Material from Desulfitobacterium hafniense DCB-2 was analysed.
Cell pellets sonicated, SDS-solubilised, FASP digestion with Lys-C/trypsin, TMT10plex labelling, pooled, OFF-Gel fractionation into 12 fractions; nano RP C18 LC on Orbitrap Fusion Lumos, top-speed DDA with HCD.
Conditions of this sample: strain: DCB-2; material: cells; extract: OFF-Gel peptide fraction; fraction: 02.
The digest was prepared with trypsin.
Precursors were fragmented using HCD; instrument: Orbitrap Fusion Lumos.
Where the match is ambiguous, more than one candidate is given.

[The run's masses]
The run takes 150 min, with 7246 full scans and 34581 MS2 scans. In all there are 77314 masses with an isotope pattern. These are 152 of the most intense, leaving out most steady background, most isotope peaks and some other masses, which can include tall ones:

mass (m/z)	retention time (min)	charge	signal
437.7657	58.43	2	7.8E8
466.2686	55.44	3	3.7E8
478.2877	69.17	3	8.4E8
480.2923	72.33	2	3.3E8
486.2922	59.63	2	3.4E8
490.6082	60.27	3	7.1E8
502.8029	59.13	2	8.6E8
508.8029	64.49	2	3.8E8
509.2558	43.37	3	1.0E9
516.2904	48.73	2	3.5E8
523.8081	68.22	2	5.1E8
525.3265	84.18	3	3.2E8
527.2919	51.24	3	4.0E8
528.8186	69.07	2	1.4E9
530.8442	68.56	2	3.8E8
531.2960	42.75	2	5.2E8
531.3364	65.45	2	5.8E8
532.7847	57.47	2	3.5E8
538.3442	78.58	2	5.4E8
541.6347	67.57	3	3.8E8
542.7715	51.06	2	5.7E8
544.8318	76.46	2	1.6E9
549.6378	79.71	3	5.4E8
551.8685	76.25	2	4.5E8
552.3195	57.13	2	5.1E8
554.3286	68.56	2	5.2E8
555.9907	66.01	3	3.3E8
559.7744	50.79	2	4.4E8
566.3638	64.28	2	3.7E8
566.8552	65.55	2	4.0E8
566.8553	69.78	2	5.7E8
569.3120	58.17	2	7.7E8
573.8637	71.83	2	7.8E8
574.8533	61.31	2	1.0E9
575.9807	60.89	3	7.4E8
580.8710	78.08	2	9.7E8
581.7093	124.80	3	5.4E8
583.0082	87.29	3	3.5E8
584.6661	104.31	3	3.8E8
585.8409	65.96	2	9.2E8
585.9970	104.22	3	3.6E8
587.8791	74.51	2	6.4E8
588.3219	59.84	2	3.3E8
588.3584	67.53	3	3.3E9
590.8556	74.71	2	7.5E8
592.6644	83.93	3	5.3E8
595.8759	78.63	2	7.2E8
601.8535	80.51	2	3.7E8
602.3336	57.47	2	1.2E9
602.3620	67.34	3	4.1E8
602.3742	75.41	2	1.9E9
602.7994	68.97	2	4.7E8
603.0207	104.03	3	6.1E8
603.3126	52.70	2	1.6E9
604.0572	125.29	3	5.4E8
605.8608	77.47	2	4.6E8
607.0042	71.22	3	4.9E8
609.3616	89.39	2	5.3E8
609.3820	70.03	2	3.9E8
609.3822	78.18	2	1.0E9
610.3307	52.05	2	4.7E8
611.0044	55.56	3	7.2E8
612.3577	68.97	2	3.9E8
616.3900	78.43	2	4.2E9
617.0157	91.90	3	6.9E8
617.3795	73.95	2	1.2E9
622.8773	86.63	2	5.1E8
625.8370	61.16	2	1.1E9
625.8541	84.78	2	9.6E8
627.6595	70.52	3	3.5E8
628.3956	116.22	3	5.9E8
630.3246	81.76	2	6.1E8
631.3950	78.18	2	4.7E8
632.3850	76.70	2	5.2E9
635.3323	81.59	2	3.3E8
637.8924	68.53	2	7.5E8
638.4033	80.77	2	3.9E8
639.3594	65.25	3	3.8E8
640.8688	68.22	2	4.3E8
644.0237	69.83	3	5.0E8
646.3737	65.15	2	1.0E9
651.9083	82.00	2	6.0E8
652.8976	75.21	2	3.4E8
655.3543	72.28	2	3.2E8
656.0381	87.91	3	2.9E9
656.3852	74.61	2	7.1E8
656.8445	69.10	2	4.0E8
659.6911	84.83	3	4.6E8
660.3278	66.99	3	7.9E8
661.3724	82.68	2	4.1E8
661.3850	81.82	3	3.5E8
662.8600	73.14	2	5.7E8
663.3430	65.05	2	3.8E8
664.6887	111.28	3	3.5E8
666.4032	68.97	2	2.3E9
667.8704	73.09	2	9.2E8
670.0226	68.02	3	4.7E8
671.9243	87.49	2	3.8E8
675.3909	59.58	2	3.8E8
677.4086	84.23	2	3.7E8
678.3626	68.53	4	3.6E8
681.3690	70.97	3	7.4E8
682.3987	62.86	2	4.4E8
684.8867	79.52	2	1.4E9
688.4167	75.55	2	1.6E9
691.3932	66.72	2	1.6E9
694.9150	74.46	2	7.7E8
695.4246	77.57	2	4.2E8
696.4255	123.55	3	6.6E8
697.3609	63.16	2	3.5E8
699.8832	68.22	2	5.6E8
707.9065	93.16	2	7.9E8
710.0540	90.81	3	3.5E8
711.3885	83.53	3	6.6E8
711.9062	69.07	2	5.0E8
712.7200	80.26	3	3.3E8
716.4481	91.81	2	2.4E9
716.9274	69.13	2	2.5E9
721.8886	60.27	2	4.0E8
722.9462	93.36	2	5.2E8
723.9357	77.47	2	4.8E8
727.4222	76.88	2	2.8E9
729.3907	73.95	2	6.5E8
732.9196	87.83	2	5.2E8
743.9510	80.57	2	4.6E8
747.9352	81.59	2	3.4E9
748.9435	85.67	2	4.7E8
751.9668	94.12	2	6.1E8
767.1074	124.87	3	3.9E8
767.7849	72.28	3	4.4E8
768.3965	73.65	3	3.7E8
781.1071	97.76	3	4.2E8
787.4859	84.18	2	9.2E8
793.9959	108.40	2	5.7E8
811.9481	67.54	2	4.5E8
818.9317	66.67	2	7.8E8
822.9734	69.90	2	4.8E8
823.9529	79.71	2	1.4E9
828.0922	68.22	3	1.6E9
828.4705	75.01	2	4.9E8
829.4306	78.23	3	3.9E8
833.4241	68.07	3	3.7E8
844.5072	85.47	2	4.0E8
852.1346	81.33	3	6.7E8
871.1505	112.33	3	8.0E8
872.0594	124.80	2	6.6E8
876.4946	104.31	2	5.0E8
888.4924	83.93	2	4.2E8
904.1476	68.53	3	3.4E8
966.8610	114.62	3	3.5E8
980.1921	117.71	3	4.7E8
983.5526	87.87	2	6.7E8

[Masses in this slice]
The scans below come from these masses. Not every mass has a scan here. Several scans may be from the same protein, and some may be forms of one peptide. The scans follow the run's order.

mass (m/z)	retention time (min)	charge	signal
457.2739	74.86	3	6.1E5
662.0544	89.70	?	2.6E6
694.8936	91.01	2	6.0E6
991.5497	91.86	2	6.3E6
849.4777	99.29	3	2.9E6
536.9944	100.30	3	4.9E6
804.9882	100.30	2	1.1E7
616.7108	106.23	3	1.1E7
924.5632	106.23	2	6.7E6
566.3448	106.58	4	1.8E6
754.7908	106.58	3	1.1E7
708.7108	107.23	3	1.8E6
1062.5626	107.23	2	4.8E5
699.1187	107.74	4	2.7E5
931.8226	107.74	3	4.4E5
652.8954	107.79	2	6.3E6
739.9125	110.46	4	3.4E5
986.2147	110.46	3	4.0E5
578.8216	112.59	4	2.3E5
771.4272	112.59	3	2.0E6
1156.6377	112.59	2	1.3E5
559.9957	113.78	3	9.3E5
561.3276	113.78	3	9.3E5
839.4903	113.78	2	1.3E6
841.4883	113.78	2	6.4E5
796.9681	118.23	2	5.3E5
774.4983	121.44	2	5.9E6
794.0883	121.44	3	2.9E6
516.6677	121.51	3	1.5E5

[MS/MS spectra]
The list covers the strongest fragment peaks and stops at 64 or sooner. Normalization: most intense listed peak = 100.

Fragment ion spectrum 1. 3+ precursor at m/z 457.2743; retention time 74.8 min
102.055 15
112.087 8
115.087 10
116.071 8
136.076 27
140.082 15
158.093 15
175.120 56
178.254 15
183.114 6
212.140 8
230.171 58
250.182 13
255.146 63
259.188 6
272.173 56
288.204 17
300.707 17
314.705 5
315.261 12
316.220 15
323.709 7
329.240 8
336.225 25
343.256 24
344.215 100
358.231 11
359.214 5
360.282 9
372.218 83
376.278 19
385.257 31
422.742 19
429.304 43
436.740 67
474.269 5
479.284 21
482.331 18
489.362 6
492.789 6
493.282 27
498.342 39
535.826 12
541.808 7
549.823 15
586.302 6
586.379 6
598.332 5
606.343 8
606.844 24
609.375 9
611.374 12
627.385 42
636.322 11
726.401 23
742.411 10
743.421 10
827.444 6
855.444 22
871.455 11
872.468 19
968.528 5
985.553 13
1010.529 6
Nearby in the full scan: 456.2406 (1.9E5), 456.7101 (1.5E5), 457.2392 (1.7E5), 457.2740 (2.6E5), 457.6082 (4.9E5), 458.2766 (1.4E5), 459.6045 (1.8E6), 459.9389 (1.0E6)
Likeliest peptide: [TMT6plex]-IREDELLPR
ID confidence: confident
Also possible: none found
Source protein: DEAD/DEAH box helicase domain protein (Dhaf_3073, B8G035)
Annotated peaks:
| m/z | ion |
|---|---|
| 102.055 | E immonium |
| 112.087 | R-NH3 immonium |
| 158.093 | y1-NH3 |
| 175.120 | y1 |
| 230.171 | cleaved tag |
| 250.182 | b2^2+ |
| 255.146 | y2-NH3 |
| 272.173 | y2 |
| 314.705 | b3^2+ |
| 315.261 | a1 |
| 343.256 | b1 |
| 372.218 | b4^2+ |
| 385.257 | y3 |
| 436.740 | b5^2+ |
| 482.331 | b2-NH3 |
| 493.282 | b6^2+ |
| 498.342 | y4 |
| 549.823 | b7^2+ |
| 609.375 | y5-H2O |
| 611.374 | b3-NH3 |
| 627.385 | y5 |
| 726.401 | b4-NH3 |
| 742.411 | y6 |
| 743.421 | b4 |
| 855.444 | b5-NH3 |
| 871.455 | y7 |
| 872.468 | b5 |
| 968.528 | b6-NH3 |
| 985.553 | b6 |
| 1010.529 | y8-NH3 |

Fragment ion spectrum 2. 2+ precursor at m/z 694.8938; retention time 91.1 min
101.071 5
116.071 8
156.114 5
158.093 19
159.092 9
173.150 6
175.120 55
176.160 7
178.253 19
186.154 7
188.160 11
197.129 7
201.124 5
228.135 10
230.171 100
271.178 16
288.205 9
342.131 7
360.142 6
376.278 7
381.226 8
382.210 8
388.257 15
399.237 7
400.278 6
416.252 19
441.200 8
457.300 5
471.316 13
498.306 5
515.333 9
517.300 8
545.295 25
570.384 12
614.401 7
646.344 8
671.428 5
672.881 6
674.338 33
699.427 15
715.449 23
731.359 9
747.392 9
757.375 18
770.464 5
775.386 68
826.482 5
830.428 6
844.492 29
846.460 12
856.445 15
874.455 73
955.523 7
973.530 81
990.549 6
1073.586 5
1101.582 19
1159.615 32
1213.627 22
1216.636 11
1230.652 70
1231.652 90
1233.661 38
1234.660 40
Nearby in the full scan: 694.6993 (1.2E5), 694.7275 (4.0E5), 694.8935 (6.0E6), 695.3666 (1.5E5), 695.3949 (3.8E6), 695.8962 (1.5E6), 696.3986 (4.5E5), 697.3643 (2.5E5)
Likeliest peptide: [TMT6plex]-WEETVVQLR
ID confidence: confident
Also possible: none found
Source protein: Dephospho-CoA kinase (coaE, B8FU86)
Annotated peaks:
| m/z | ion |
|---|---|
| 101.071 | Q immonium |
| 158.093 | y1-NH3 |
| 159.092 | W immonium |
| 175.120 | y1 |
| 201.124 | internal TV |
| 228.135 | internal VQ |
| 230.171 | cleaved tag |
| 271.178 | y2-NH3 |
| 288.205 | y2 |
| 342.131 | internal EET-H2O |
| 360.142 | internal EET |
| 388.257 | a1 |
| 399.237 | y3-NH3 |
| 416.252 | b1 |
| 498.306 | y4-NH3 |
| 515.333 | y4 |
| 517.300 | a2 |
| 545.295 | b2 |
| 614.401 | y5 |
| 646.344 | a3 |
| 674.338 | b3 |
| 715.449 | y6 |
| 747.392 | a4 |
| 757.375 | b4-H2O |
| 775.386 | b4 |
| 826.482 | y7-H2O |
| 844.492 | y7 |
| 846.460 | a5 |
| 856.445 | b5-H2O |
| 874.455 | b5 |
| 973.530 | b6 |
| 1073.586 | a7 |
| 1101.582 | b7 |

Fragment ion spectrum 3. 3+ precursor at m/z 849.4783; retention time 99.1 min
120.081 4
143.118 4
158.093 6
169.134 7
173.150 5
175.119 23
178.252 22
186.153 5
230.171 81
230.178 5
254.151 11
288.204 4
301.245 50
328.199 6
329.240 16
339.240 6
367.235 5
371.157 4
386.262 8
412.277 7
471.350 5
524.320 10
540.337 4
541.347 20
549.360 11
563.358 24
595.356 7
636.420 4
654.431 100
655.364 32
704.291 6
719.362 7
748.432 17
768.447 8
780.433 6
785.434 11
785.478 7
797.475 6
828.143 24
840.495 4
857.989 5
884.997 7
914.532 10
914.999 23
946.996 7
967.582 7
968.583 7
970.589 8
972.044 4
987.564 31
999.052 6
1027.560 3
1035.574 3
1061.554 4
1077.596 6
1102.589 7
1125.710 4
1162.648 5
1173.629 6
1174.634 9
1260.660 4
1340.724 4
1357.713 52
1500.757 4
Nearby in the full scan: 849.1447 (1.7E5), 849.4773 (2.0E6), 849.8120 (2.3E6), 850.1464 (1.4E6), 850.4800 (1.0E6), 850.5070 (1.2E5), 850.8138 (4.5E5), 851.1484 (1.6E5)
Likeliest peptide: [TMT6plex]-VM[Oxidation]QDLK[TMT6plex]PSADFADLPVGIR
ID confidence: confident
Also possible: none found
Source protein: Ig domain protein group 2 domain protein (Dhaf_4728, B8FYX1)
Annotated peaks:
| m/z | ion |
|---|---|
| 120.081 | F immonium |
| 158.093 | y1-NH3 |
| 175.119 | y1 |
| 230.171 | cleaved tag |
| 254.151 | internal PVG |
| 288.204 | y2 |
| 301.245 | a1 |
| 328.199 | y3-NH3 |
| 329.240 | b1 |
| 367.235 | internal LPVG |
| 371.157 | internal PSAD |
| 412.277 | b2-CH4SO |
| 471.350 | internal LK[TMT6plex] |
| 524.320 | y5-NH3 |
| 540.337 | b3-CH4SO |
| 541.347 | y5 |
| 595.356 | b6^2+ |
| 654.431 | y6 |
| 655.364 | b4-CH4SO |
| 719.362 | b4 |
| 768.447 | b5-CH4SO |
| 780.433 | b10^2+ |
| 828.143 | precursor-CH4SO^3+ |
| 840.495 | y8 |
| 857.989 | y14^2+ |
| 914.532 | y15^2+ |
| 946.996 | b13^2+ |
| 972.044 | y16^2+ |
| 987.564 | y9 |
| 1027.560 | y17-NH3^2+ |
| 1102.589 | y10 |
| 1125.710 | b6-CH4SO |
| 1173.629 | y11 |
| 1260.660 | y12 |
| 1357.713 | y13 |

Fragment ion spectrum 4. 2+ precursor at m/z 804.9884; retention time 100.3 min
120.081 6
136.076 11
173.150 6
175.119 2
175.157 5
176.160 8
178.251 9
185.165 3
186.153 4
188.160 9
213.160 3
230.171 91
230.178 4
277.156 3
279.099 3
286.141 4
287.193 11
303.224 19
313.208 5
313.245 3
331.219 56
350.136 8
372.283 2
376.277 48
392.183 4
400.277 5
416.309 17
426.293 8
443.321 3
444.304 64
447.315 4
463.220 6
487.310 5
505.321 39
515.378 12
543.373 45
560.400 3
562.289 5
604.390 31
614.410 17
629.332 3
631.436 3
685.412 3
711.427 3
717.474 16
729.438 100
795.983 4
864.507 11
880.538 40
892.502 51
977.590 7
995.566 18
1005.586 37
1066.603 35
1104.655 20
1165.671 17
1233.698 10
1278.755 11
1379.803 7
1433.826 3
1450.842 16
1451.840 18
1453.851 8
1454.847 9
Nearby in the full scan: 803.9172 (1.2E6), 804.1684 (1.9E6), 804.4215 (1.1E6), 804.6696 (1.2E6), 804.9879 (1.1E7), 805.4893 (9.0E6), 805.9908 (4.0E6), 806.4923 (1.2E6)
Likeliest peptide: [TMT6plex]-TLVADYLVEK[TMT6plex]
ID confidence: confident
Also possible: none found
Source protein: DEAD/DEAH box helicase domain protein (Dhaf_3073, B8G035)
Annotated peaks:
| m/z | ion |
|---|---|
| 136.076 | Y immonium |
| 185.165 | internal LV-CO |
| 213.160 | internal LV |
| 230.171 | cleaved tag |
| 277.156 | internal YL |
| 279.099 | internal DY |
| 286.141 | internal VAD |
| 303.224 | a1 |
| 331.219 | b1 |
| 350.136 | internal ADY |
| 376.277 | y1 |
| 392.183 | internal DYL |
| 416.309 | a2 |
| 426.293 | b2-H2O |
| 444.304 | b2 |
| 463.220 | internal ADYL |
| 487.310 | y2-H2O |
| 505.321 | y2 |
| 515.378 | a3 |
| 543.373 | b3 |
| 604.390 | y3 |
| 614.410 | b4 |
| 711.427 | b5-H2O |
| 717.474 | y4 |
| 729.438 | b5 |
| 795.983 | precursor-H2O^2+ |
| 864.507 | a6 |
| 880.538 | y5 |
| 892.502 | b6 |
| 977.590 | a7 |
| 995.566 | y6 |
| 1005.586 | b7 |
| 1066.603 | y7 |
| 1104.655 | b8 |
| 1165.671 | y8 |
| 1233.698 | b9 |
| 1278.755 | y9 |

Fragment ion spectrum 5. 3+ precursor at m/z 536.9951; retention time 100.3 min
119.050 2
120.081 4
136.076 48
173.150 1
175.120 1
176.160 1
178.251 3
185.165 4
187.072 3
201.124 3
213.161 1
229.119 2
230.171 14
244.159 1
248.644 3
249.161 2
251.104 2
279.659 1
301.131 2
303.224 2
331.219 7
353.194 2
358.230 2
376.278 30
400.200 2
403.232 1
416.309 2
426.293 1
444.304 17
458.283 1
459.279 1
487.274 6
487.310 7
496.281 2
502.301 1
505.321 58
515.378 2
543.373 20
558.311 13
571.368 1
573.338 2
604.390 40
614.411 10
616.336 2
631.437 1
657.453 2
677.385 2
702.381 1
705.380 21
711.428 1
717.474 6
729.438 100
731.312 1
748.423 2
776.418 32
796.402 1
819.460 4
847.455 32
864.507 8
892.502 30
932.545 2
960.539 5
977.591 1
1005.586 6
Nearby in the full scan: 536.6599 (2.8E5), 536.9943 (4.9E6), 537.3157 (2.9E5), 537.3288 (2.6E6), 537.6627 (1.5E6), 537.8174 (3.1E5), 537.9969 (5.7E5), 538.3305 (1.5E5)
Same neutral mass as scan 4, at another charge and at about the same time. Shared peaks include scan 4's b4, b5, b6, b7, y1, y2, y3 and y4.
Likeliest peptide: [TMT6plex]-TLVADYLVEK[TMT6plex]
ID confidence: confident
Also possible: none found
Source protein: DEAD/DEAH box helicase domain protein (Dhaf_3073, B8G035)
Annotated peaks:
| m/z | ion |
|---|---|
| 136.076 | Y immonium |
| 185.165 | internal LV-CO |
| 187.072 | internal AD |
| 201.124 | internal VE-CO |
| 213.161 | internal LV |
| 229.119 | internal VE |
| 230.171 | cleaved tag |
| 244.159 | y2-H2O^2+ |
| 303.224 | a1 |
| 331.219 | b1 |
| 376.278 | y1 |
| 416.309 | a2 |
| 426.293 | b2-H2O |
| 444.304 | b2 |
| 487.310 | y2-H2O |
| 505.321 | y2 |
| 515.378 | a3 |
| 543.373 | b3 |
| 604.390 | y3 |
| 614.411 | b4 |
| 711.428 | b5-H2O |
| 717.474 | y4 |
| 729.438 | b5 |
| 864.507 | a6 |
| 892.502 | b6 |
| 977.591 | a7 |
| 1005.586 | b7 |

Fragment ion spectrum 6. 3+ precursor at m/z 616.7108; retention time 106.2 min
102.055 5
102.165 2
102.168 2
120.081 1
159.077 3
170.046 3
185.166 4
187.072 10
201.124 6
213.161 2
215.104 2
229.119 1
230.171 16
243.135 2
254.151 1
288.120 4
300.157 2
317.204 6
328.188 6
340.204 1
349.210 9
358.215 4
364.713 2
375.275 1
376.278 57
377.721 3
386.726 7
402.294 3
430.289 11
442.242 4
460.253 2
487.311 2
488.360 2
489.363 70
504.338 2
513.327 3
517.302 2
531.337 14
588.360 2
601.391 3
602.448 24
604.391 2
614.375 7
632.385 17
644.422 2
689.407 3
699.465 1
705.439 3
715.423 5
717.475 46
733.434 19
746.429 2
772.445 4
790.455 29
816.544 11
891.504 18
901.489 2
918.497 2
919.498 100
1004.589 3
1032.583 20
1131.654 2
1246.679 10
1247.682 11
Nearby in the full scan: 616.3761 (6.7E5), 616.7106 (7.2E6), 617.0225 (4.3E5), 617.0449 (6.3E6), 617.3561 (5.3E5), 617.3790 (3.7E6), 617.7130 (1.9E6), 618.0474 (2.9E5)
Likeliest peptide: [TMT6plex]-SITTTGELVDIIK[TMT6plex]
ID confidence: confident
Also possible: none found
Source protein: Ribosomal RNA small subunit methyltransferase H (rsmH, B8FT64)
Annotated peaks:
| m/z | ion |
|---|---|
| 102.055 | E immonium |
| 159.077 | internal TG |
| 185.166 | internal LV-CO |
| 187.072 | internal GE |
| 201.124 | internal DI-CO |
| 213.161 | internal LV |
| 215.104 | internal VD |
| 229.119 | internal DI |
| 230.171 | cleaved tag |
| 243.135 | internal EL |
| 288.120 | internal TGE |
| 300.157 | internal GEL |
| 317.204 | b1 |
| 328.188 | internal LVD |
| 376.278 | y1 |
| 402.294 | a2 |
| 430.289 | b2 |
| 489.363 | y2 |
| 513.327 | b3-H2O |
| 531.337 | b3 |
| 602.448 | y3 |
| 604.391 | a4 |
| 614.375 | b4-H2O |
| 632.385 | b4 |
| 699.465 | y4-H2O |
| 705.439 | a5 |
| 715.423 | b5-H2O |
| 717.475 | y4 |
| 733.434 | b5 |
| 772.445 | b6-H2O |
| 790.455 | b6 |
| 816.544 | y5 |
| 891.504 | a7 |
| 901.489 | b7-H2O |
| 919.498 | b7 |
| 1004.589 | a8 |
| 1032.583 | b8 |
| 1131.654 | b9 |
| 1246.679 | b10 |
| 1247.682 | b10 isotope |

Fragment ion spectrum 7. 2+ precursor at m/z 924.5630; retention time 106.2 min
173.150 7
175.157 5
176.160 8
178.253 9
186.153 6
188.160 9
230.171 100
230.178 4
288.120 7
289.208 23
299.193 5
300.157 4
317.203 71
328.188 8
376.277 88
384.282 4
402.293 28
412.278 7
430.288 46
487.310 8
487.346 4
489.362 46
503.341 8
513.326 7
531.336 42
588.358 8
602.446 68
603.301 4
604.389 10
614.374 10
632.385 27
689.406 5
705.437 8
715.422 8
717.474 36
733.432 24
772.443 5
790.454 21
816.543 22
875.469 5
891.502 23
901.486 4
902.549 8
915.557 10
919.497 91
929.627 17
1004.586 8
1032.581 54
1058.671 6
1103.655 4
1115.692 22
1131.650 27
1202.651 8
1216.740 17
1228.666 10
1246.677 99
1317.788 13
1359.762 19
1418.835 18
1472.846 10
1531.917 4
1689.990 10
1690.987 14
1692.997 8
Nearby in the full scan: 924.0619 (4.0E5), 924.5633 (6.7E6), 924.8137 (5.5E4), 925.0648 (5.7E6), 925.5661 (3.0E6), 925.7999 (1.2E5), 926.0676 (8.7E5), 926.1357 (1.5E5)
The same neutral mass as scan 6, at another charge and at about the same time. The peaks in common include that scan's b8, b9, b10, y1, y2, y3, y4 and y5.
Likeliest peptide: [TMT6plex]-SITTTGELVDIIK[TMT6plex]
ID confidence: confident
Also possible: none found
Source protein: Ribosomal RNA small subunit methyltransferase H (rsmH, B8FT64)
Annotated peaks:
| m/z | ion |
|---|---|
| 230.171 | cleaved tag |
| 288.120 | internal TGE |
| 289.208 | a1 |
| 300.157 | internal GEL |
| 317.203 | b1 |
| 328.188 | internal LVD |
| 376.277 | y1 |
| 402.293 | a2 |
| 412.278 | b2-H2O |
| 430.288 | b2 |
| 489.362 | y2 |
| 503.341 | a3 |
| 513.326 | b3-H2O |
| 531.336 | b3 |
| 602.446 | y3 |
| 604.389 | a4 |
| 614.374 | b4-H2O |
| 632.385 | b4 |
| 705.437 | a5 |
| 715.422 | b5-H2O |
| 717.474 | y4 |
| 733.432 | b5 |
| 772.443 | b6-H2O |
| 790.454 | b6 |
| 816.543 | y5 |
| 891.502 | a7 |
| 901.486 | b7-H2O |
| 915.557 | precursor-H2O^2+ |
| 919.497 | b7 |
| 929.627 | y6 |
| 1004.586 | a8 |
| 1032.581 | b8 |
| 1058.671 | y7 |
| 1103.655 | a9 |
| 1115.692 | y8 |
| 1131.650 | b9 |
| 1216.740 | y9 |
| 1228.666 | b10-H2O |
| 1246.677 | b10 |
| 1317.788 | y10 |
| 1359.762 | b11 |
| 1418.835 | y11 |
| 1472.846 | b12 |
| 1531.917 | y12 |

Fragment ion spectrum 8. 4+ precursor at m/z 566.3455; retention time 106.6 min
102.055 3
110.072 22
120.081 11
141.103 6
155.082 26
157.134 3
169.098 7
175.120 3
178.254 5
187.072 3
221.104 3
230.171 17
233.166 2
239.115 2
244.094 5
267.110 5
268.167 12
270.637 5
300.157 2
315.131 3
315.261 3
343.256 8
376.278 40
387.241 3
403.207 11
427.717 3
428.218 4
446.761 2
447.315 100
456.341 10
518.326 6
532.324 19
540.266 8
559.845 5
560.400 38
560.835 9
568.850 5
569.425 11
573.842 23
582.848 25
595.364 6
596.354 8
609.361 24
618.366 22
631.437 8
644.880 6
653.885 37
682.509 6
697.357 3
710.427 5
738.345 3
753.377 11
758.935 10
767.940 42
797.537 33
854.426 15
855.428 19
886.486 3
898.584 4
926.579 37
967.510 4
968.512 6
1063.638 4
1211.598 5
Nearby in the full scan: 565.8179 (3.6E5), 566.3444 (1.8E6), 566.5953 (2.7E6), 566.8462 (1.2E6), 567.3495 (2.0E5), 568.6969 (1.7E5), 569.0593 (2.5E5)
Likeliest peptide: [TMT6plex]-ILLLDEHTAALDPAIAK[TMT6plex]
ID confidence: confident
Also possible: none found
Source protein: ABC transporter related (Dhaf_4551, B8FWQ4)
Annotated peaks:
| m/z | ion |
|---|---|
| 102.055 | E immonium |
| 110.072 | H immonium |
| 141.103 | internal PA-CO |
| 169.098 | internal PA |
| 221.104 | internal HT-H2O |
| 230.171 | cleaved tag |
| 239.115 | internal HT |
| 267.110 | internal EH |
| 300.157 | internal ALD |
| 315.261 | a1 |
| 343.256 | b1 |
| 376.278 | y1 |
| 447.315 | y2 |
| 456.341 | b2 |
| 532.324 | b7^2+ |
| 560.400 | y3 |
| 569.425 | b3 |
| 573.842 | b8-H2O^2+ |
| 582.848 | b8^2+ |
| 609.361 | b9-H2O^2+ |
| 618.366 | b9^2+ |
| 631.437 | y4 |
| 644.880 | b10-H2O^2+ |
| 653.885 | b10^2+ |
| 682.509 | b4 |
| 710.427 | b11^2+ |
| 758.935 | b12-H2O^2+ |
| 767.940 | b12^2+ |
| 797.537 | b5 |
| 898.584 | a6 |
| 926.579 | b6 |
| 1063.638 | b7 |

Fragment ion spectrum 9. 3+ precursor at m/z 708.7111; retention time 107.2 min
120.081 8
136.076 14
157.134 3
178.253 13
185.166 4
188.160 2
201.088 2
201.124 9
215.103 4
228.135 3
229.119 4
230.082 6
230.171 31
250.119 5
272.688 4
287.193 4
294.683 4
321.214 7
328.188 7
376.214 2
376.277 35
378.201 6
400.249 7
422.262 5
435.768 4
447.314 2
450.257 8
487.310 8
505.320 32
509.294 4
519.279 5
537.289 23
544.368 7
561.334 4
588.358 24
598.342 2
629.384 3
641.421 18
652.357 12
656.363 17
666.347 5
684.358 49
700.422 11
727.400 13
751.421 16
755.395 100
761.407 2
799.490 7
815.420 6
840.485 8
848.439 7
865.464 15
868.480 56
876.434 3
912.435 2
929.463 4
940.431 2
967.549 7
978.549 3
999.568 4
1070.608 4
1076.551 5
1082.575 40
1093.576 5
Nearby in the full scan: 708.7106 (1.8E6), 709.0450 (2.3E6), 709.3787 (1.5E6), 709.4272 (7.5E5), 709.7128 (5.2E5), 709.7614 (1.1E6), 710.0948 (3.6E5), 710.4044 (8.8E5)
Likeliest peptide: [TMT6plex]-GYSFALVDLNYM[Oxidation]EK[TMT6plex]
ID confidence: confident
Also possible: none found
Source protein: DEAD/DEAH box helicase domain protein (Dhaf_3073, B8G035)
Annotated peaks:
| m/z | ion |
|---|---|
| 120.081 | F immonium |
| 136.076 | Y immonium |
| 201.124 | internal DL-CO |
| 215.103 | internal VD |
| 228.135 | internal LN |
| 229.119 | internal DL |
| 230.171 | cleaved tag |
| 287.193 | b1 |
| 328.188 | internal LVD |
| 376.277 | y1 |
| 422.262 | a2 |
| 450.257 | b2 |
| 487.310 | y2-H2O |
| 505.320 | y2 |
| 509.294 | a3 |
| 519.279 | b3-H2O |
| 537.289 | b3 |
| 588.358 | y3-CH4SO |
| 652.357 | y3 |
| 656.363 | a4 |
| 666.347 | b4-H2O |
| 684.358 | b4 |
| 727.400 | a5 |
| 751.421 | y4-CH4SO |
| 755.395 | b5 |
| 815.420 | y4 |
| 840.485 | a6 |
| 865.464 | y5-CH4SO |
| 868.480 | b6 |
| 912.435 | y5-NH3 |
| 929.463 | y5 |
| 967.549 | b7 |
| 978.549 | y6-CH4SO |
| 1082.575 | b8 |
| 1093.576 | y7-CH4SO |

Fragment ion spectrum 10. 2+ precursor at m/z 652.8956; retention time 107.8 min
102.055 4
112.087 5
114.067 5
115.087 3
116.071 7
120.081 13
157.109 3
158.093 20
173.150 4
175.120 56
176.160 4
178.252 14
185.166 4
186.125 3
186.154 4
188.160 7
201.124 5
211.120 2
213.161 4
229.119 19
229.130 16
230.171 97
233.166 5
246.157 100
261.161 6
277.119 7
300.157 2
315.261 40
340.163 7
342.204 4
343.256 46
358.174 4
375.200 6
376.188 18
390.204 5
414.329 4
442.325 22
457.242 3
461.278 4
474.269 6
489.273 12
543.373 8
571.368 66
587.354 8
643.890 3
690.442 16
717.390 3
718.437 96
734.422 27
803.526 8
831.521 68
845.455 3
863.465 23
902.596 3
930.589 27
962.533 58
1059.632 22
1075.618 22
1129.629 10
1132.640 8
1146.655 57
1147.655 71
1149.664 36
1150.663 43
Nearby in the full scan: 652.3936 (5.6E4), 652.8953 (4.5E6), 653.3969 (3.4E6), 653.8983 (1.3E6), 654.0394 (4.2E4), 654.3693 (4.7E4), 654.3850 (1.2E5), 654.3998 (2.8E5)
Likeliest peptide: [TMT6plex]-IVEFIVEAR
ID confidence: confident
Also possible: none found
Source protein: Ribosomal RNA small subunit methyltransferase H (rsmH, B8FT64)
Annotated peaks:
| m/z | ion |
|---|---|
| 102.055 | E immonium |
| 112.087 | R-NH3 immonium |
| 120.081 | F immonium |
| 157.109 | y1-H2O |
| 158.093 | y1-NH3 |
| 175.120 | y1 |
| 185.166 | internal IV-CO |
| 201.124 | internal VE-CO |
| 213.161 | internal IV |
| 229.119 | internal VE |
| 229.130 | y2-NH3 |
| 230.171 | cleaved tag |
| 233.166 | internal FI-CO |
| 246.157 | y2 |
| 261.161 | internal FI |
| 277.119 | internal EF |
| 300.157 | internal VEA |
| 315.261 | a1 |
| 342.204 | internal IVE |
| 343.256 | b1 |
| 358.174 | y3-NH3 |
| 375.200 | y3 |
| 376.188 | internal VEF |
| 390.204 | internal EFI |
| 414.329 | a2 |
| 442.325 | b2 |
| 457.242 | y4-NH3 |
| 474.269 | y4 |
| 489.273 | internal VEFI |
| 543.373 | a3 |
| 571.368 | b3 |
| 587.354 | y5 |
| 643.890 | precursor-H2O^2+ |
| 690.442 | a4 |
| 717.390 | y6-NH3 |
| 718.437 | b4 |
| 734.422 | y6 |
| 803.526 | a5 |
| 831.521 | b5 |
| 845.455 | y7-H2O |
| 863.465 | y7 |
| 902.596 | a6 |
| 930.589 | b6 |
| 962.533 | y8 |
| 1059.632 | b7 |

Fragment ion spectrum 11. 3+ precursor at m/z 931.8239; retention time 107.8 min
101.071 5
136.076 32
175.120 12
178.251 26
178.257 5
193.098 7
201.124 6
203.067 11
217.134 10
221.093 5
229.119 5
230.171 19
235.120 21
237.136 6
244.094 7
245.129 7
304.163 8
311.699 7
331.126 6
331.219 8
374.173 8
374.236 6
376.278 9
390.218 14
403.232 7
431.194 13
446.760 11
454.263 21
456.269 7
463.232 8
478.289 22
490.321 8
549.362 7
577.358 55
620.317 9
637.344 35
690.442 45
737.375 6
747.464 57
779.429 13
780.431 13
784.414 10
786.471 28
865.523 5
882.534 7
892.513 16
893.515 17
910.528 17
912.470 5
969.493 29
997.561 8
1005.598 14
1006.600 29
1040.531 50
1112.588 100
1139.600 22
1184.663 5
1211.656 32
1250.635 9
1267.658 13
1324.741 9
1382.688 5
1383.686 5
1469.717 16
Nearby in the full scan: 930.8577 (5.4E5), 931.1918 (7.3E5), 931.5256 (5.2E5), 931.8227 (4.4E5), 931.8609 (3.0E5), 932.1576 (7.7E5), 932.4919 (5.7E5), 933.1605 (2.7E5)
Likeliest peptide: [TMT6plex]-TFVIGYSDVISDQVAGQFPHVER
ID confidence: confident
Also possible: none found
Source protein: Ig domain protein group 2 domain protein (Dhaf_4728, B8FYX1)
Annotated peaks:
| m/z | ion |
|---|---|
| 101.071 | Q immonium |
| 136.076 | Y immonium |
| 175.120 | y1 |
| 193.098 | internal GY-CO |
| 201.124 | internal IS |
| 203.067 | internal SD |
| 217.134 | internal FP-CO |
| 221.093 | internal GY |
| 229.119 | internal VE |
| 230.171 | cleaved tag |
| 235.120 | internal PH |
| 237.136 | internal HV |
| 244.094 | internal DQ |
| 245.129 | internal FP |
| 304.163 | y2 |
| 331.126 | internal SDQ |
| 331.219 | b1 |
| 403.232 | y3 |
| 463.232 | internal PHVE |
| 478.289 | b2 |
| 549.362 | a3 |
| 577.358 | b3 |
| 620.317 | y5-NH3 |
| 637.344 | y5 |
| 690.442 | b4 |
| 747.464 | b5 |
| 784.414 | y6 |
| 882.534 | a6 |
| 892.513 | b6-H2O |
| 893.515 | b6-H2O isotope |
| 910.528 | b6 |
| 912.470 | y7 |
| 969.493 | y8 |
| 997.561 | b7 |
| 1040.531 | y9 |
| 1112.588 | b8 |
| 1139.600 | y10 |
| 1211.656 | b9 |
| 1250.635 | y11-NH3 |
| 1267.658 | y11 |
| 1324.741 | b10 |
| 1382.688 | y12 |
| 1383.686 | y12 isotope |
| 1469.717 | y13 |

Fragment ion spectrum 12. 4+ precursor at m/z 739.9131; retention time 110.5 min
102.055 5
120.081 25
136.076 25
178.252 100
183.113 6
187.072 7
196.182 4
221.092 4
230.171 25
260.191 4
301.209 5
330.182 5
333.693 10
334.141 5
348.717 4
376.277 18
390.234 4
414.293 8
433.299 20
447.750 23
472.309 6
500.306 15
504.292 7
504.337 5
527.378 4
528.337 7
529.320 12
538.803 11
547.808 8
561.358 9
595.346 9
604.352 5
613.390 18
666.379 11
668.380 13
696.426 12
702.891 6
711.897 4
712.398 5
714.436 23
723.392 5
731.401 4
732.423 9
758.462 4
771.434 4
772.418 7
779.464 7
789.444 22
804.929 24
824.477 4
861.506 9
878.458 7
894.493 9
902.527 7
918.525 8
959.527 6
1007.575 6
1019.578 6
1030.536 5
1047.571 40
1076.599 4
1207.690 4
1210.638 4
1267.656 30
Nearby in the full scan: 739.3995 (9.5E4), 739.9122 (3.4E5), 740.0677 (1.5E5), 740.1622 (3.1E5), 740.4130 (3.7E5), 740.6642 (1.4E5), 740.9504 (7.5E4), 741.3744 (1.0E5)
Likeliest peptide: [TMT6plex]-ALDHIDLSLQSGEFVTVIGGNGAGK[TMT6plex]
ID confidence: confident
Also possible: none found
Source protein: ABC transporter related (Dhaf_4551, B8FWQ4)
Annotated peaks:
| m/z | ion |
|---|---|
| 102.055 | E immonium |
| 120.081 | F immonium |
| 187.072 | internal GE |
| 230.171 | cleaved tag |
| 301.209 | b1 |
| 333.693 | b4^2+ |
| 334.141 | internal GEF |
| 376.277 | y1 |
| 390.234 | b5^2+ |
| 414.293 | b2 |
| 433.299 | y2 |
| 447.750 | b6^2+ |
| 504.292 | b7^2+ |
| 504.337 | y3 |
| 529.320 | b3 |
| 538.803 | b8-H2O^2+ |
| 547.808 | b8^2+ |
| 561.358 | y4 |
| 595.346 | b9-H2O^2+ |
| 604.352 | b9^2+ |
| 666.379 | b4 |
| 668.380 | b10^2+ |
| 702.891 | b11-H2O^2+ |
| 711.897 | b11^2+ |
| 712.398 | b11^2+ isotope |
| 731.401 | b12-H2O^2+ |
| 732.423 | y6 |
| 772.418 | y7-NH3 |
| 779.464 | b5 |
| 789.444 | y7 |
| 804.929 | b13^2+ |
| 878.458 | b14^2+ |
| 894.493 | b6 |
| 902.527 | y8 |
| 1007.575 | b7 |
| 1076.599 | b8-H2O |
| 1207.690 | b9 |

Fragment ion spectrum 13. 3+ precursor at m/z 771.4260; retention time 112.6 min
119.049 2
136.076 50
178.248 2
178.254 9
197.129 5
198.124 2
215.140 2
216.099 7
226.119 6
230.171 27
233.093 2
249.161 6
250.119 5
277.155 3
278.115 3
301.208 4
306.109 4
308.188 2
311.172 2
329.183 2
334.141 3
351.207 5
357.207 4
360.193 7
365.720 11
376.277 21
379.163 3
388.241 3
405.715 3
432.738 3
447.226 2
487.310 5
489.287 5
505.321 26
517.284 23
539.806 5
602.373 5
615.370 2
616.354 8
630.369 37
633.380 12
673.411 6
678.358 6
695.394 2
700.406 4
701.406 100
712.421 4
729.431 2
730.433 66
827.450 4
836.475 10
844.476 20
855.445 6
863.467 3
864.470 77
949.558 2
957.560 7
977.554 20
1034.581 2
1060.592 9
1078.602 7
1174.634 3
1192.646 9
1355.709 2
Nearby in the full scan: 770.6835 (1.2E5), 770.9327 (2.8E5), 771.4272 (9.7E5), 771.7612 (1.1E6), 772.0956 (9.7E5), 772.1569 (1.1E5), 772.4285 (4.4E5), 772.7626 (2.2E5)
Likeliest peptide: [TMT6plex]-ASELAYLTNYLNPQEK[TMT6plex]
ID confidence: confident
Also possible: none found
Source protein: DEAD/DEAH box helicase domain protein (Dhaf_3073, B8G035)
Annotated peaks:
| m/z | ion |
|---|---|
| 136.076 | Y immonium |
| 197.129 | internal LT-H2O |
| 198.124 | internal PQ-CO |
| 215.140 | internal LT |
| 216.099 | internal TN |
| 226.119 | internal PQ |
| 230.171 | cleaved tag |
| 249.161 | internal YL-CO |
| 250.119 | internal NY-CO |
| 277.155 | internal YL |
| 278.115 | internal NY |
| 301.208 | b1 |
| 308.188 | y3-H2O^2+ |
| 311.172 | internal LTN-H2O |
| 329.183 | internal LTN |
| 357.207 | y4-NH3^2+ |
| 365.720 | y4^2+ |
| 376.277 | y1 |
| 379.163 | internal TNY |
| 388.241 | b2 |
| 487.310 | y2-H2O |
| 489.287 | a3 |
| 505.321 | y2 |
| 517.284 | b3 |
| 602.373 | a4 |
| 615.370 | y3-H2O |
| 616.354 | y3-NH3 |
| 630.369 | b4 |
| 633.380 | y3 |
| 673.411 | a5 |
| 701.406 | b5 |
| 712.421 | y4-H2O |
| 730.433 | y4 |
| 827.450 | y5-NH3 |
| 836.475 | a6 |
| 844.476 | y5 |
| 864.470 | b6 |
| 949.558 | a7 |
| 957.560 | y6 |
| 977.554 | b7 |
| 1060.592 | b8-H2O |
| 1078.602 | b8 |
| 1174.634 | b9-H2O |
| 1192.646 | b9 |
| 1355.709 | b10 |

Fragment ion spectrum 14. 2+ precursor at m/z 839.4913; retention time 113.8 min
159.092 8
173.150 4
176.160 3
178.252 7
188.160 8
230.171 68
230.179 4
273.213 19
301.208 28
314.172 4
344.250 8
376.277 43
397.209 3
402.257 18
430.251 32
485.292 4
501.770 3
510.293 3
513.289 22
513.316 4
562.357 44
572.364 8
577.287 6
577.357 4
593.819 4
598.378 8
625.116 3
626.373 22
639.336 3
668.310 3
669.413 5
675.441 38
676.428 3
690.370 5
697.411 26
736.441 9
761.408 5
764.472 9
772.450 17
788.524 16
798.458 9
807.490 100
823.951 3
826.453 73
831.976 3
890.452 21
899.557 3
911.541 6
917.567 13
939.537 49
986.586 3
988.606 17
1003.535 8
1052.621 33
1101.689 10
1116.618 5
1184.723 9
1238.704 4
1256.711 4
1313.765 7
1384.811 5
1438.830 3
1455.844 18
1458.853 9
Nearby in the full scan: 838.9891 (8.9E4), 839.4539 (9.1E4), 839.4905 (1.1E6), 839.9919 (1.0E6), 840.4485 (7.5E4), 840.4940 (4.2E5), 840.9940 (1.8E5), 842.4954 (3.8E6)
Likeliest peptide: [TMT6plex]-AEM[Oxidation]LAEILWK[TMT6plex]
ID confidence: confident
Also possible: none found
Source protein: Ribosomal RNA small subunit methyltransferase H (rsmH, B8FT64)
Annotated peaks:
| m/z | ion |
|---|---|
| 159.092 | W immonium |
| 230.171 | cleaved tag |
| 273.213 | a1 |
| 301.208 | b1 |
| 314.172 | internal LAE |
| 376.277 | y1 |
| 402.257 | a2 |
| 430.251 | b2 |
| 513.289 | b3-CH4SO |
| 562.357 | y2 |
| 577.287 | b3 |
| 626.373 | b4-CH4SO |
| 675.441 | y3 |
| 690.370 | b4 |
| 697.411 | b5-CH4SO |
| 761.408 | b5 |
| 788.524 | y4 |
| 807.490 | precursor-CH4SO^2+ |
| 826.453 | b6-CH4SO |
| 890.452 | b6 |
| 899.557 | y5-H2O |
| 917.567 | y5 |
| 939.537 | b7-CH4SO |
| 988.606 | y6 |
| 1003.535 | b7 |
| 1052.621 | b8-CH4SO |
| 1101.689 | y7 |
| 1116.618 | b8 |
| 1184.723 | y8-CH4SO |
| 1238.704 | b9-CH4SO |
| 1313.765 | y9-CH4SO |

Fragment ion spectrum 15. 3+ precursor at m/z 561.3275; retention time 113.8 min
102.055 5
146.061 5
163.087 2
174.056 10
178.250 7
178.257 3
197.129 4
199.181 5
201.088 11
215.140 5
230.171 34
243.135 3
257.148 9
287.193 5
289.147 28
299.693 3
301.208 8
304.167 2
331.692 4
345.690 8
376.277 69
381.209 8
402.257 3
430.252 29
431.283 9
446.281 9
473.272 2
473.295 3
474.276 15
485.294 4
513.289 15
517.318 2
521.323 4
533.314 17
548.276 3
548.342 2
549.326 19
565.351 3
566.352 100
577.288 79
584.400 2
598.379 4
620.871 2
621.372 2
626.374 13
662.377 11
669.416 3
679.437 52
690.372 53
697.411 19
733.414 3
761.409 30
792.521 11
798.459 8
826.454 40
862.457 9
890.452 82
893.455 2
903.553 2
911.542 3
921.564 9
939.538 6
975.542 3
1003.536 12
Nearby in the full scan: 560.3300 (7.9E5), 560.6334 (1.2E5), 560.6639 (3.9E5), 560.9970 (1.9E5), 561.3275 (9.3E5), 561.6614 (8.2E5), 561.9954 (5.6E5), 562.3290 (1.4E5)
Compared with scan 14, the neutral mass is about 3.99 Da heavier. The peaks in common include scan 14's b1, b2, b3, b4, b5, b6, b7 and y1. Shifted by that mass: that scan's y2 to 566.352, y3 to 679.437, y4 to 792.521, y5 to 921.564.
Likeliest peptide: [TMT6plex]-AEM[Oxidation]LAEILW[Trp->Kynurenin]K[TMT6plex]
ID confidence: fairly confident
Also possible: none found
Source protein: Ribosomal RNA small subunit methyltransferase H (rsmH, B8FT64)
Annotated peaks:
| m/z | ion |
|---|---|
| 102.055 | E immonium |
| 201.088 | internal AE |
| 215.140 | internal EI-CO |
| 230.171 | cleaved tag |
| 243.135 | internal EI |
| 301.208 | b1 |
| 304.167 | internal LW[Trp->Kynurenin] |
| 376.277 | y1 |
| 402.257 | a2 |
| 430.252 | b2 |
| 513.289 | b3-CH4SO |
| 548.342 | y2-H2O |
| 549.326 | y2-NH3 |
| 566.352 | y2 |
| 577.288 | b3 |
| 626.374 | b4-CH4SO |
| 662.377 | a4 |
| 679.437 | y3 |
| 690.372 | b4 |
| 697.411 | b5-CH4SO |
| 733.414 | a5 |
| 761.409 | b5 |
| 792.521 | y4 |
| 826.454 | b6-CH4SO |
| 862.457 | a6 |
| 890.452 | b6 |
| 903.553 | y5-H2O |
| 921.564 | y5 |
| 939.538 | b7-CH4SO |
| 975.542 | a7 |
| 1003.536 | b7 |

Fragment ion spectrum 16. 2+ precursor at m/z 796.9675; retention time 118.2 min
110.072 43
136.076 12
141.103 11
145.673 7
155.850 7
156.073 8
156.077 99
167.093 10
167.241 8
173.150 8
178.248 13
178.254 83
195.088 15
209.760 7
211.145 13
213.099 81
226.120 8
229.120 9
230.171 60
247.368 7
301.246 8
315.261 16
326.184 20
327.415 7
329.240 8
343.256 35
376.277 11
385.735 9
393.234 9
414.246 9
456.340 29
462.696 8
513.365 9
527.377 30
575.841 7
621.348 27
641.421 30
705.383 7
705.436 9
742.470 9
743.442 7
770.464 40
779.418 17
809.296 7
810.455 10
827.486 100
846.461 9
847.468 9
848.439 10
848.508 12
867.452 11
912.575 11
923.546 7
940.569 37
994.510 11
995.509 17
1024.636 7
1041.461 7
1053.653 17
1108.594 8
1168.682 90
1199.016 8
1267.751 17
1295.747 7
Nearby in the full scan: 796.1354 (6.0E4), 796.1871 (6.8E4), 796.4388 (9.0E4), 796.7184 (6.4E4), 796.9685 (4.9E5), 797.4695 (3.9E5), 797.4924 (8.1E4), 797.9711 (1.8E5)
Likeliest peptide: [TMT6plex]-ILANEGILDVLGH
ID confidence: confident
Also possible: none found
Source protein: Class II aldolase/adducin family protein (Dhaf_3420, B8FPK6)
Annotated peaks:
| m/z | ion |
|---|---|
| 110.072 | H immonium |
| 156.077 | y1 |
| 195.088 | y2-H2O |
| 213.099 | y2 |
| 229.120 | internal LD |
| 230.171 | cleaved tag |
| 315.261 | a1 |
| 326.184 | y3 |
| 343.256 | b1 |
| 456.340 | b2 |
| 527.377 | b3 |
| 641.421 | b4 |
| 742.470 | a5 |
| 770.464 | b5 |
| 810.455 | b6-NH3 |
| 827.486 | b6 |
| 912.575 | a7 |
| 923.546 | b7-NH3 |
| 940.569 | b7 |
| 1053.653 | b8 |
| 1168.682 | b9 |
| 1267.751 | b10 |

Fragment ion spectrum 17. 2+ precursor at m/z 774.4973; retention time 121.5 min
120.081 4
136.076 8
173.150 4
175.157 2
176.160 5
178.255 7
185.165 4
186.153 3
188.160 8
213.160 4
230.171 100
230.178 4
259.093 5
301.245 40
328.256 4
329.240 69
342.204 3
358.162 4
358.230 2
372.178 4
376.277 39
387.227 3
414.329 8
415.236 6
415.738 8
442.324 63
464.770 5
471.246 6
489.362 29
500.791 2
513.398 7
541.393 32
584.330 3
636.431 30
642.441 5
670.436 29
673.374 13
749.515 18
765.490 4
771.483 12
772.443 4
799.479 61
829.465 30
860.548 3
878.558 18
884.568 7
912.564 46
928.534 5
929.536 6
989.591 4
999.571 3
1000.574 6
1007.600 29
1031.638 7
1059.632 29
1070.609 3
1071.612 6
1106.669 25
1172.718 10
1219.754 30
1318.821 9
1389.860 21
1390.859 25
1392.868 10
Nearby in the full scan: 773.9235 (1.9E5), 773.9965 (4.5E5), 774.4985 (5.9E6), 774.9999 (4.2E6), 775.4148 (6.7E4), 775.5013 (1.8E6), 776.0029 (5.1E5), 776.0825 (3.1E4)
Likeliest peptide: [TMT6plex]-VLVEELFLK[TMT6plex]
ID confidence: confident
Also possible: none found
Source protein: DEAD/DEAH box helicase domain protein (Dhaf_3073, B8G035)
Annotated peaks:
| m/z | ion |
|---|---|
| 120.081 | F immonium |
| 185.165 | internal LV-CO |
| 213.160 | internal LV |
| 230.171 | cleaved tag |
| 259.093 | internal EE |
| 301.245 | a1 |
| 329.240 | b1 |
| 342.204 | internal LVE |
| 358.162 | internal VEE |
| 372.178 | internal EEL |
| 376.277 | y1 |
| 414.329 | a2 |
| 442.324 | b2 |
| 471.246 | internal LVEE |
| 489.362 | y2 |
| 513.398 | a3 |
| 541.393 | b3 |
| 636.431 | y3 |
| 642.441 | a4 |
| 670.436 | b4 |
| 749.515 | y4 |
| 765.490 | precursor-H2O^2+ |
| 771.483 | a5 |
| 799.479 | b5 |
| 860.548 | y5-H2O |
| 878.558 | y5 |
| 884.568 | a6 |
| 912.564 | b6 |
| 989.591 | y6-H2O |
| 1007.600 | y6 |
| 1031.638 | a7 |
| 1059.632 | b7 |
| 1106.669 | y7 |
| 1172.718 | b8 |
| 1219.754 | y8 |

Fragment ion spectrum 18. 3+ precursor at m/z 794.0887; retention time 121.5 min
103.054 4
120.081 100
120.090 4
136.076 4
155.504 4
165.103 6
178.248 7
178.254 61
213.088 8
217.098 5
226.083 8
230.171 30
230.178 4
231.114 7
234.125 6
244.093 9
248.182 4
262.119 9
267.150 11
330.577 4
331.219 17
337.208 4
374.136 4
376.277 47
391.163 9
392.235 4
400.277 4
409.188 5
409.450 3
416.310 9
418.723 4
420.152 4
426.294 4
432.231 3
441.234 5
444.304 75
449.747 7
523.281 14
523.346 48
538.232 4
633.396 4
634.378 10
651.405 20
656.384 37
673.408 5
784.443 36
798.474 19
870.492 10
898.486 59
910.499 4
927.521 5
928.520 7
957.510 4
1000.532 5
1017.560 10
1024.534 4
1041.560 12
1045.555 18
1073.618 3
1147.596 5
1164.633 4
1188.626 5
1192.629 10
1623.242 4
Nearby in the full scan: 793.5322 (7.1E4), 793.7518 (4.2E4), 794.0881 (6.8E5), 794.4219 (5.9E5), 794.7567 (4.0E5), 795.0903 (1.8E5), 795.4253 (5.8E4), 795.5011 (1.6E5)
Likeliest peptide: [TMT6plex]-TLPDQNFFFNEFQFK[TMT6plex]
ID confidence: confident
Also possible: none found
Source protein: DEAD/DEAH box helicase domain protein (Dhaf_3073, B8G035)
Annotated peaks:
| m/z | ion |
|---|---|
| 120.081 | F immonium |
| 213.088 | internal PD |
| 230.171 | cleaved tag |
| 234.125 | internal NF-CO |
| 244.093 | internal DQ |
| 262.119 | internal NF |
| 331.219 | b1 |
| 376.277 | y1 |
| 391.163 | internal FNE |
| 409.188 | internal NFF |
| 416.310 | a2 |
| 426.294 | b2-H2O |
| 444.304 | b2 |
| 523.346 | y2 |
| 538.232 | internal FFNE |
| 633.396 | y3-H2O |
| 634.378 | y3-NH3 |
| 651.405 | y3 |
| 656.384 | b4 |
| 784.443 | b5 |
| 798.474 | y4 |
| 870.492 | a6 |
| 898.486 | b6 |
| 910.499 | y5-NH3 |
| 927.521 | y5 |
| 1017.560 | a7 |
| 1024.534 | y6-NH3 |
| 1041.560 | y6 |
| 1045.555 | b7 |
| 1164.633 | a8 |
| 1188.626 | y7 |
| 1192.629 | b8 |

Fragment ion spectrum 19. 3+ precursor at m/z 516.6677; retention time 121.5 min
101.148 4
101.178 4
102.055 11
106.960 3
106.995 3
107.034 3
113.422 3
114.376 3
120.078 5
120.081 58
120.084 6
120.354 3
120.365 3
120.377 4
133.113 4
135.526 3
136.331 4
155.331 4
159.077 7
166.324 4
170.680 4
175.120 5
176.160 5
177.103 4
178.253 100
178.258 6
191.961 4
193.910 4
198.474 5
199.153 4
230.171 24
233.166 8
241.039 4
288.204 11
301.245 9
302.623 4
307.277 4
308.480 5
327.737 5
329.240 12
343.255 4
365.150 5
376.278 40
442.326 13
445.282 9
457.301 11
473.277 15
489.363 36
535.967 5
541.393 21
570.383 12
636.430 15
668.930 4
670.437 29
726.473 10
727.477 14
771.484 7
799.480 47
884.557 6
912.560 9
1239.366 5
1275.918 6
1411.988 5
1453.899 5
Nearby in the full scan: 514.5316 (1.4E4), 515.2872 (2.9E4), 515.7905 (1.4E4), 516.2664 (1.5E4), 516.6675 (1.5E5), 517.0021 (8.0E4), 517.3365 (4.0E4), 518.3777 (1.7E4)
The same neutral mass as scan 17, in a different charge state and at about the same time. Shared peaks include scan 17's b2, b3, b4, b5, b6, y1, y2 and y3.
Likeliest peptide: [TMT6plex]-VLVEELFLK[TMT6plex]
ID confidence: confident
Also possible: none found
Source protein: DEAD/DEAH box helicase domain protein (Dhaf_3073, B8G035)
Annotated peaks:
| m/z | ion |
|---|---|
| 102.055 | E immonium |
| 120.081 | F immonium |
| 230.171 | cleaved tag |
| 301.245 | a1 |
| 329.240 | b1 |
| 376.278 | y1 |
| 442.326 | b2 |
| 489.363 | y2 |
| 541.393 | b3 |
| 636.430 | y3 |
| 670.437 | b4 |
| 771.484 | a5 |
| 799.480 | b5 |
| 912.560 | b6 |

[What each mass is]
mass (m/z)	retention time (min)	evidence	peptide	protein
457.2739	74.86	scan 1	[TMT6plex]-IREDELLPR	DEAD/DEAH box helicase domain protein (B8G035)
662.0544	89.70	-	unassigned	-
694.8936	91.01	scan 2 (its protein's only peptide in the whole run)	[TMT6plex]-WEETVVQLR	coaE (rests on one peptide)
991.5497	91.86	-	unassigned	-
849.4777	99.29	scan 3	[TMT6plex]-VM[Oxidation]QDLK[TMT6plex]PSADFADLPVGIR	Ig domain protein group 2 domain protein (B8FYX1)
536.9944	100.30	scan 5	[TMT6plex]-TLVADYLVEK[TMT6plex]	DEAD/DEAH box helicase domain protein (B8G035)
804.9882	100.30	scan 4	[TMT6plex]-TLVADYLVEK[TMT6plex]	DEAD/DEAH box helicase domain protein (B8G035)
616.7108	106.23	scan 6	[TMT6plex]-SITTTGELVDIIK[TMT6plex]	rsmH
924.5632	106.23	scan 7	[TMT6plex]-SITTTGELVDIIK[TMT6plex]	rsmH
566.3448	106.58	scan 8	[TMT6plex]-ILLLDEHTAALDPAIAK[TMT6plex]	ABC transporter related (B8FWQ4)
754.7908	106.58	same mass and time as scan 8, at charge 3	[TMT6plex]-ILLLDEHTAALDPAIAK[TMT6plex]	ABC transporter related (B8FWQ4)
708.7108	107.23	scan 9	[TMT6plex]-GYSFALVDLNYM[Oxidation]EK[TMT6plex]	DEAD/DEAH box helicase domain protein (B8G035)
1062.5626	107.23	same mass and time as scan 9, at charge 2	[TMT6plex]-GYSFALVDLNYM[Oxidation]EK[TMT6plex]	DEAD/DEAH box helicase domain protein (B8G035)
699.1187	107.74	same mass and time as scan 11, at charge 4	[TMT6plex]-TFVIGYSDVISDQVAGQFPHVER	Ig domain protein group 2 domain protein (B8FYX1)
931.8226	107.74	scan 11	[TMT6plex]-TFVIGYSDVISDQVAGQFPHVER	Ig domain protein group 2 domain protein (B8FYX1)
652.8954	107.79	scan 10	[TMT6plex]-IVEFIVEAR	rsmH
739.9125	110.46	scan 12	[TMT6plex]-ALDHIDLSLQSGEFVTVIGGNGAGK[TMT6plex]	ABC transporter related (B8FWQ4)
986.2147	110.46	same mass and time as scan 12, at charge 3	[TMT6plex]-ALDHIDLSLQSGEFVTVIGGNGAGK[TMT6plex]	ABC transporter related (B8FWQ4)
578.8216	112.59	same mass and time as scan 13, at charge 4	[TMT6plex]-ASELAYLTNYLNPQEK[TMT6plex]	DEAD/DEAH box helicase domain protein (B8G035)
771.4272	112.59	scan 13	[TMT6plex]-ASELAYLTNYLNPQEK[TMT6plex]	DEAD/DEAH box helicase domain protein (B8G035)
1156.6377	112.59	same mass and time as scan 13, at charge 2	[TMT6plex]-ASELAYLTNYLNPQEK[TMT6plex]	DEAD/DEAH box helicase domain protein (B8G035)
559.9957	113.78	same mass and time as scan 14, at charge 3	[TMT6plex]-AEM[Oxidation]LAEILWK[TMT6plex]	rsmH
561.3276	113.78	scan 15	[TMT6plex]-AEM[Oxidation]LAEILW[Trp->Kynurenin]K[TMT6plex]	rsmH
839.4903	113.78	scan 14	[TMT6plex]-AEM[Oxidation]LAEILWK[TMT6plex]	rsmH
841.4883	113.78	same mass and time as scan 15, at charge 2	[TMT6plex]-AEM[Oxidation]LAEILW[Trp->Kynurenin]K[TMT6plex]	rsmH
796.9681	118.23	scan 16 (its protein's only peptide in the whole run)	[TMT6plex]-ILANEGILDVLGH	Class II aldolase/adducin family protein (B8FPK6) (rests on one peptide)
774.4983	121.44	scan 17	[TMT6plex]-VLVEELFLK[TMT6plex]	DEAD/DEAH box helicase domain protein (B8G035)
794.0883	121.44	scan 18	[TMT6plex]-TLPDQNFFFNEFQFK[TMT6plex]	DEAD/DEAH box helicase domain protein (B8G035)
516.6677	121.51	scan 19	[TMT6plex]-VLVEELFLK[TMT6plex]	DEAD/DEAH box helicase domain protein (B8G035)

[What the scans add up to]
- Scans 1, 4, 5, 9, 13, 17, 18 and 19: 6 peptides of DEAD/DEAH box helicase domain protein (Dhaf_3073, B8G035). These scans cover residues 51-60, 270-285, 330-338, 398-411, 578-592 and 602-610 of its 762 residues.
- Scans 3 and 11: 2 peptides of Ig domain protein group 2 domain protein (Dhaf_4728, B8FYX1). These scans cover residues 208-230 and 319-337 of its 640 residues.
- Scans 6, 7, 10, 14 and 15: 3 peptides of Ribosomal RNA small subunit methyltransferase H (rsmH, B8FT64). These scans cover residues 144-153, 163-171 and 175-187 of its 310 residues.
- Scans 8 and 12: 2 peptides of ABC transporter related (Dhaf_4551, B8FWQ4). These scans cover residues 21-45 and 169-185 of its 264 residues.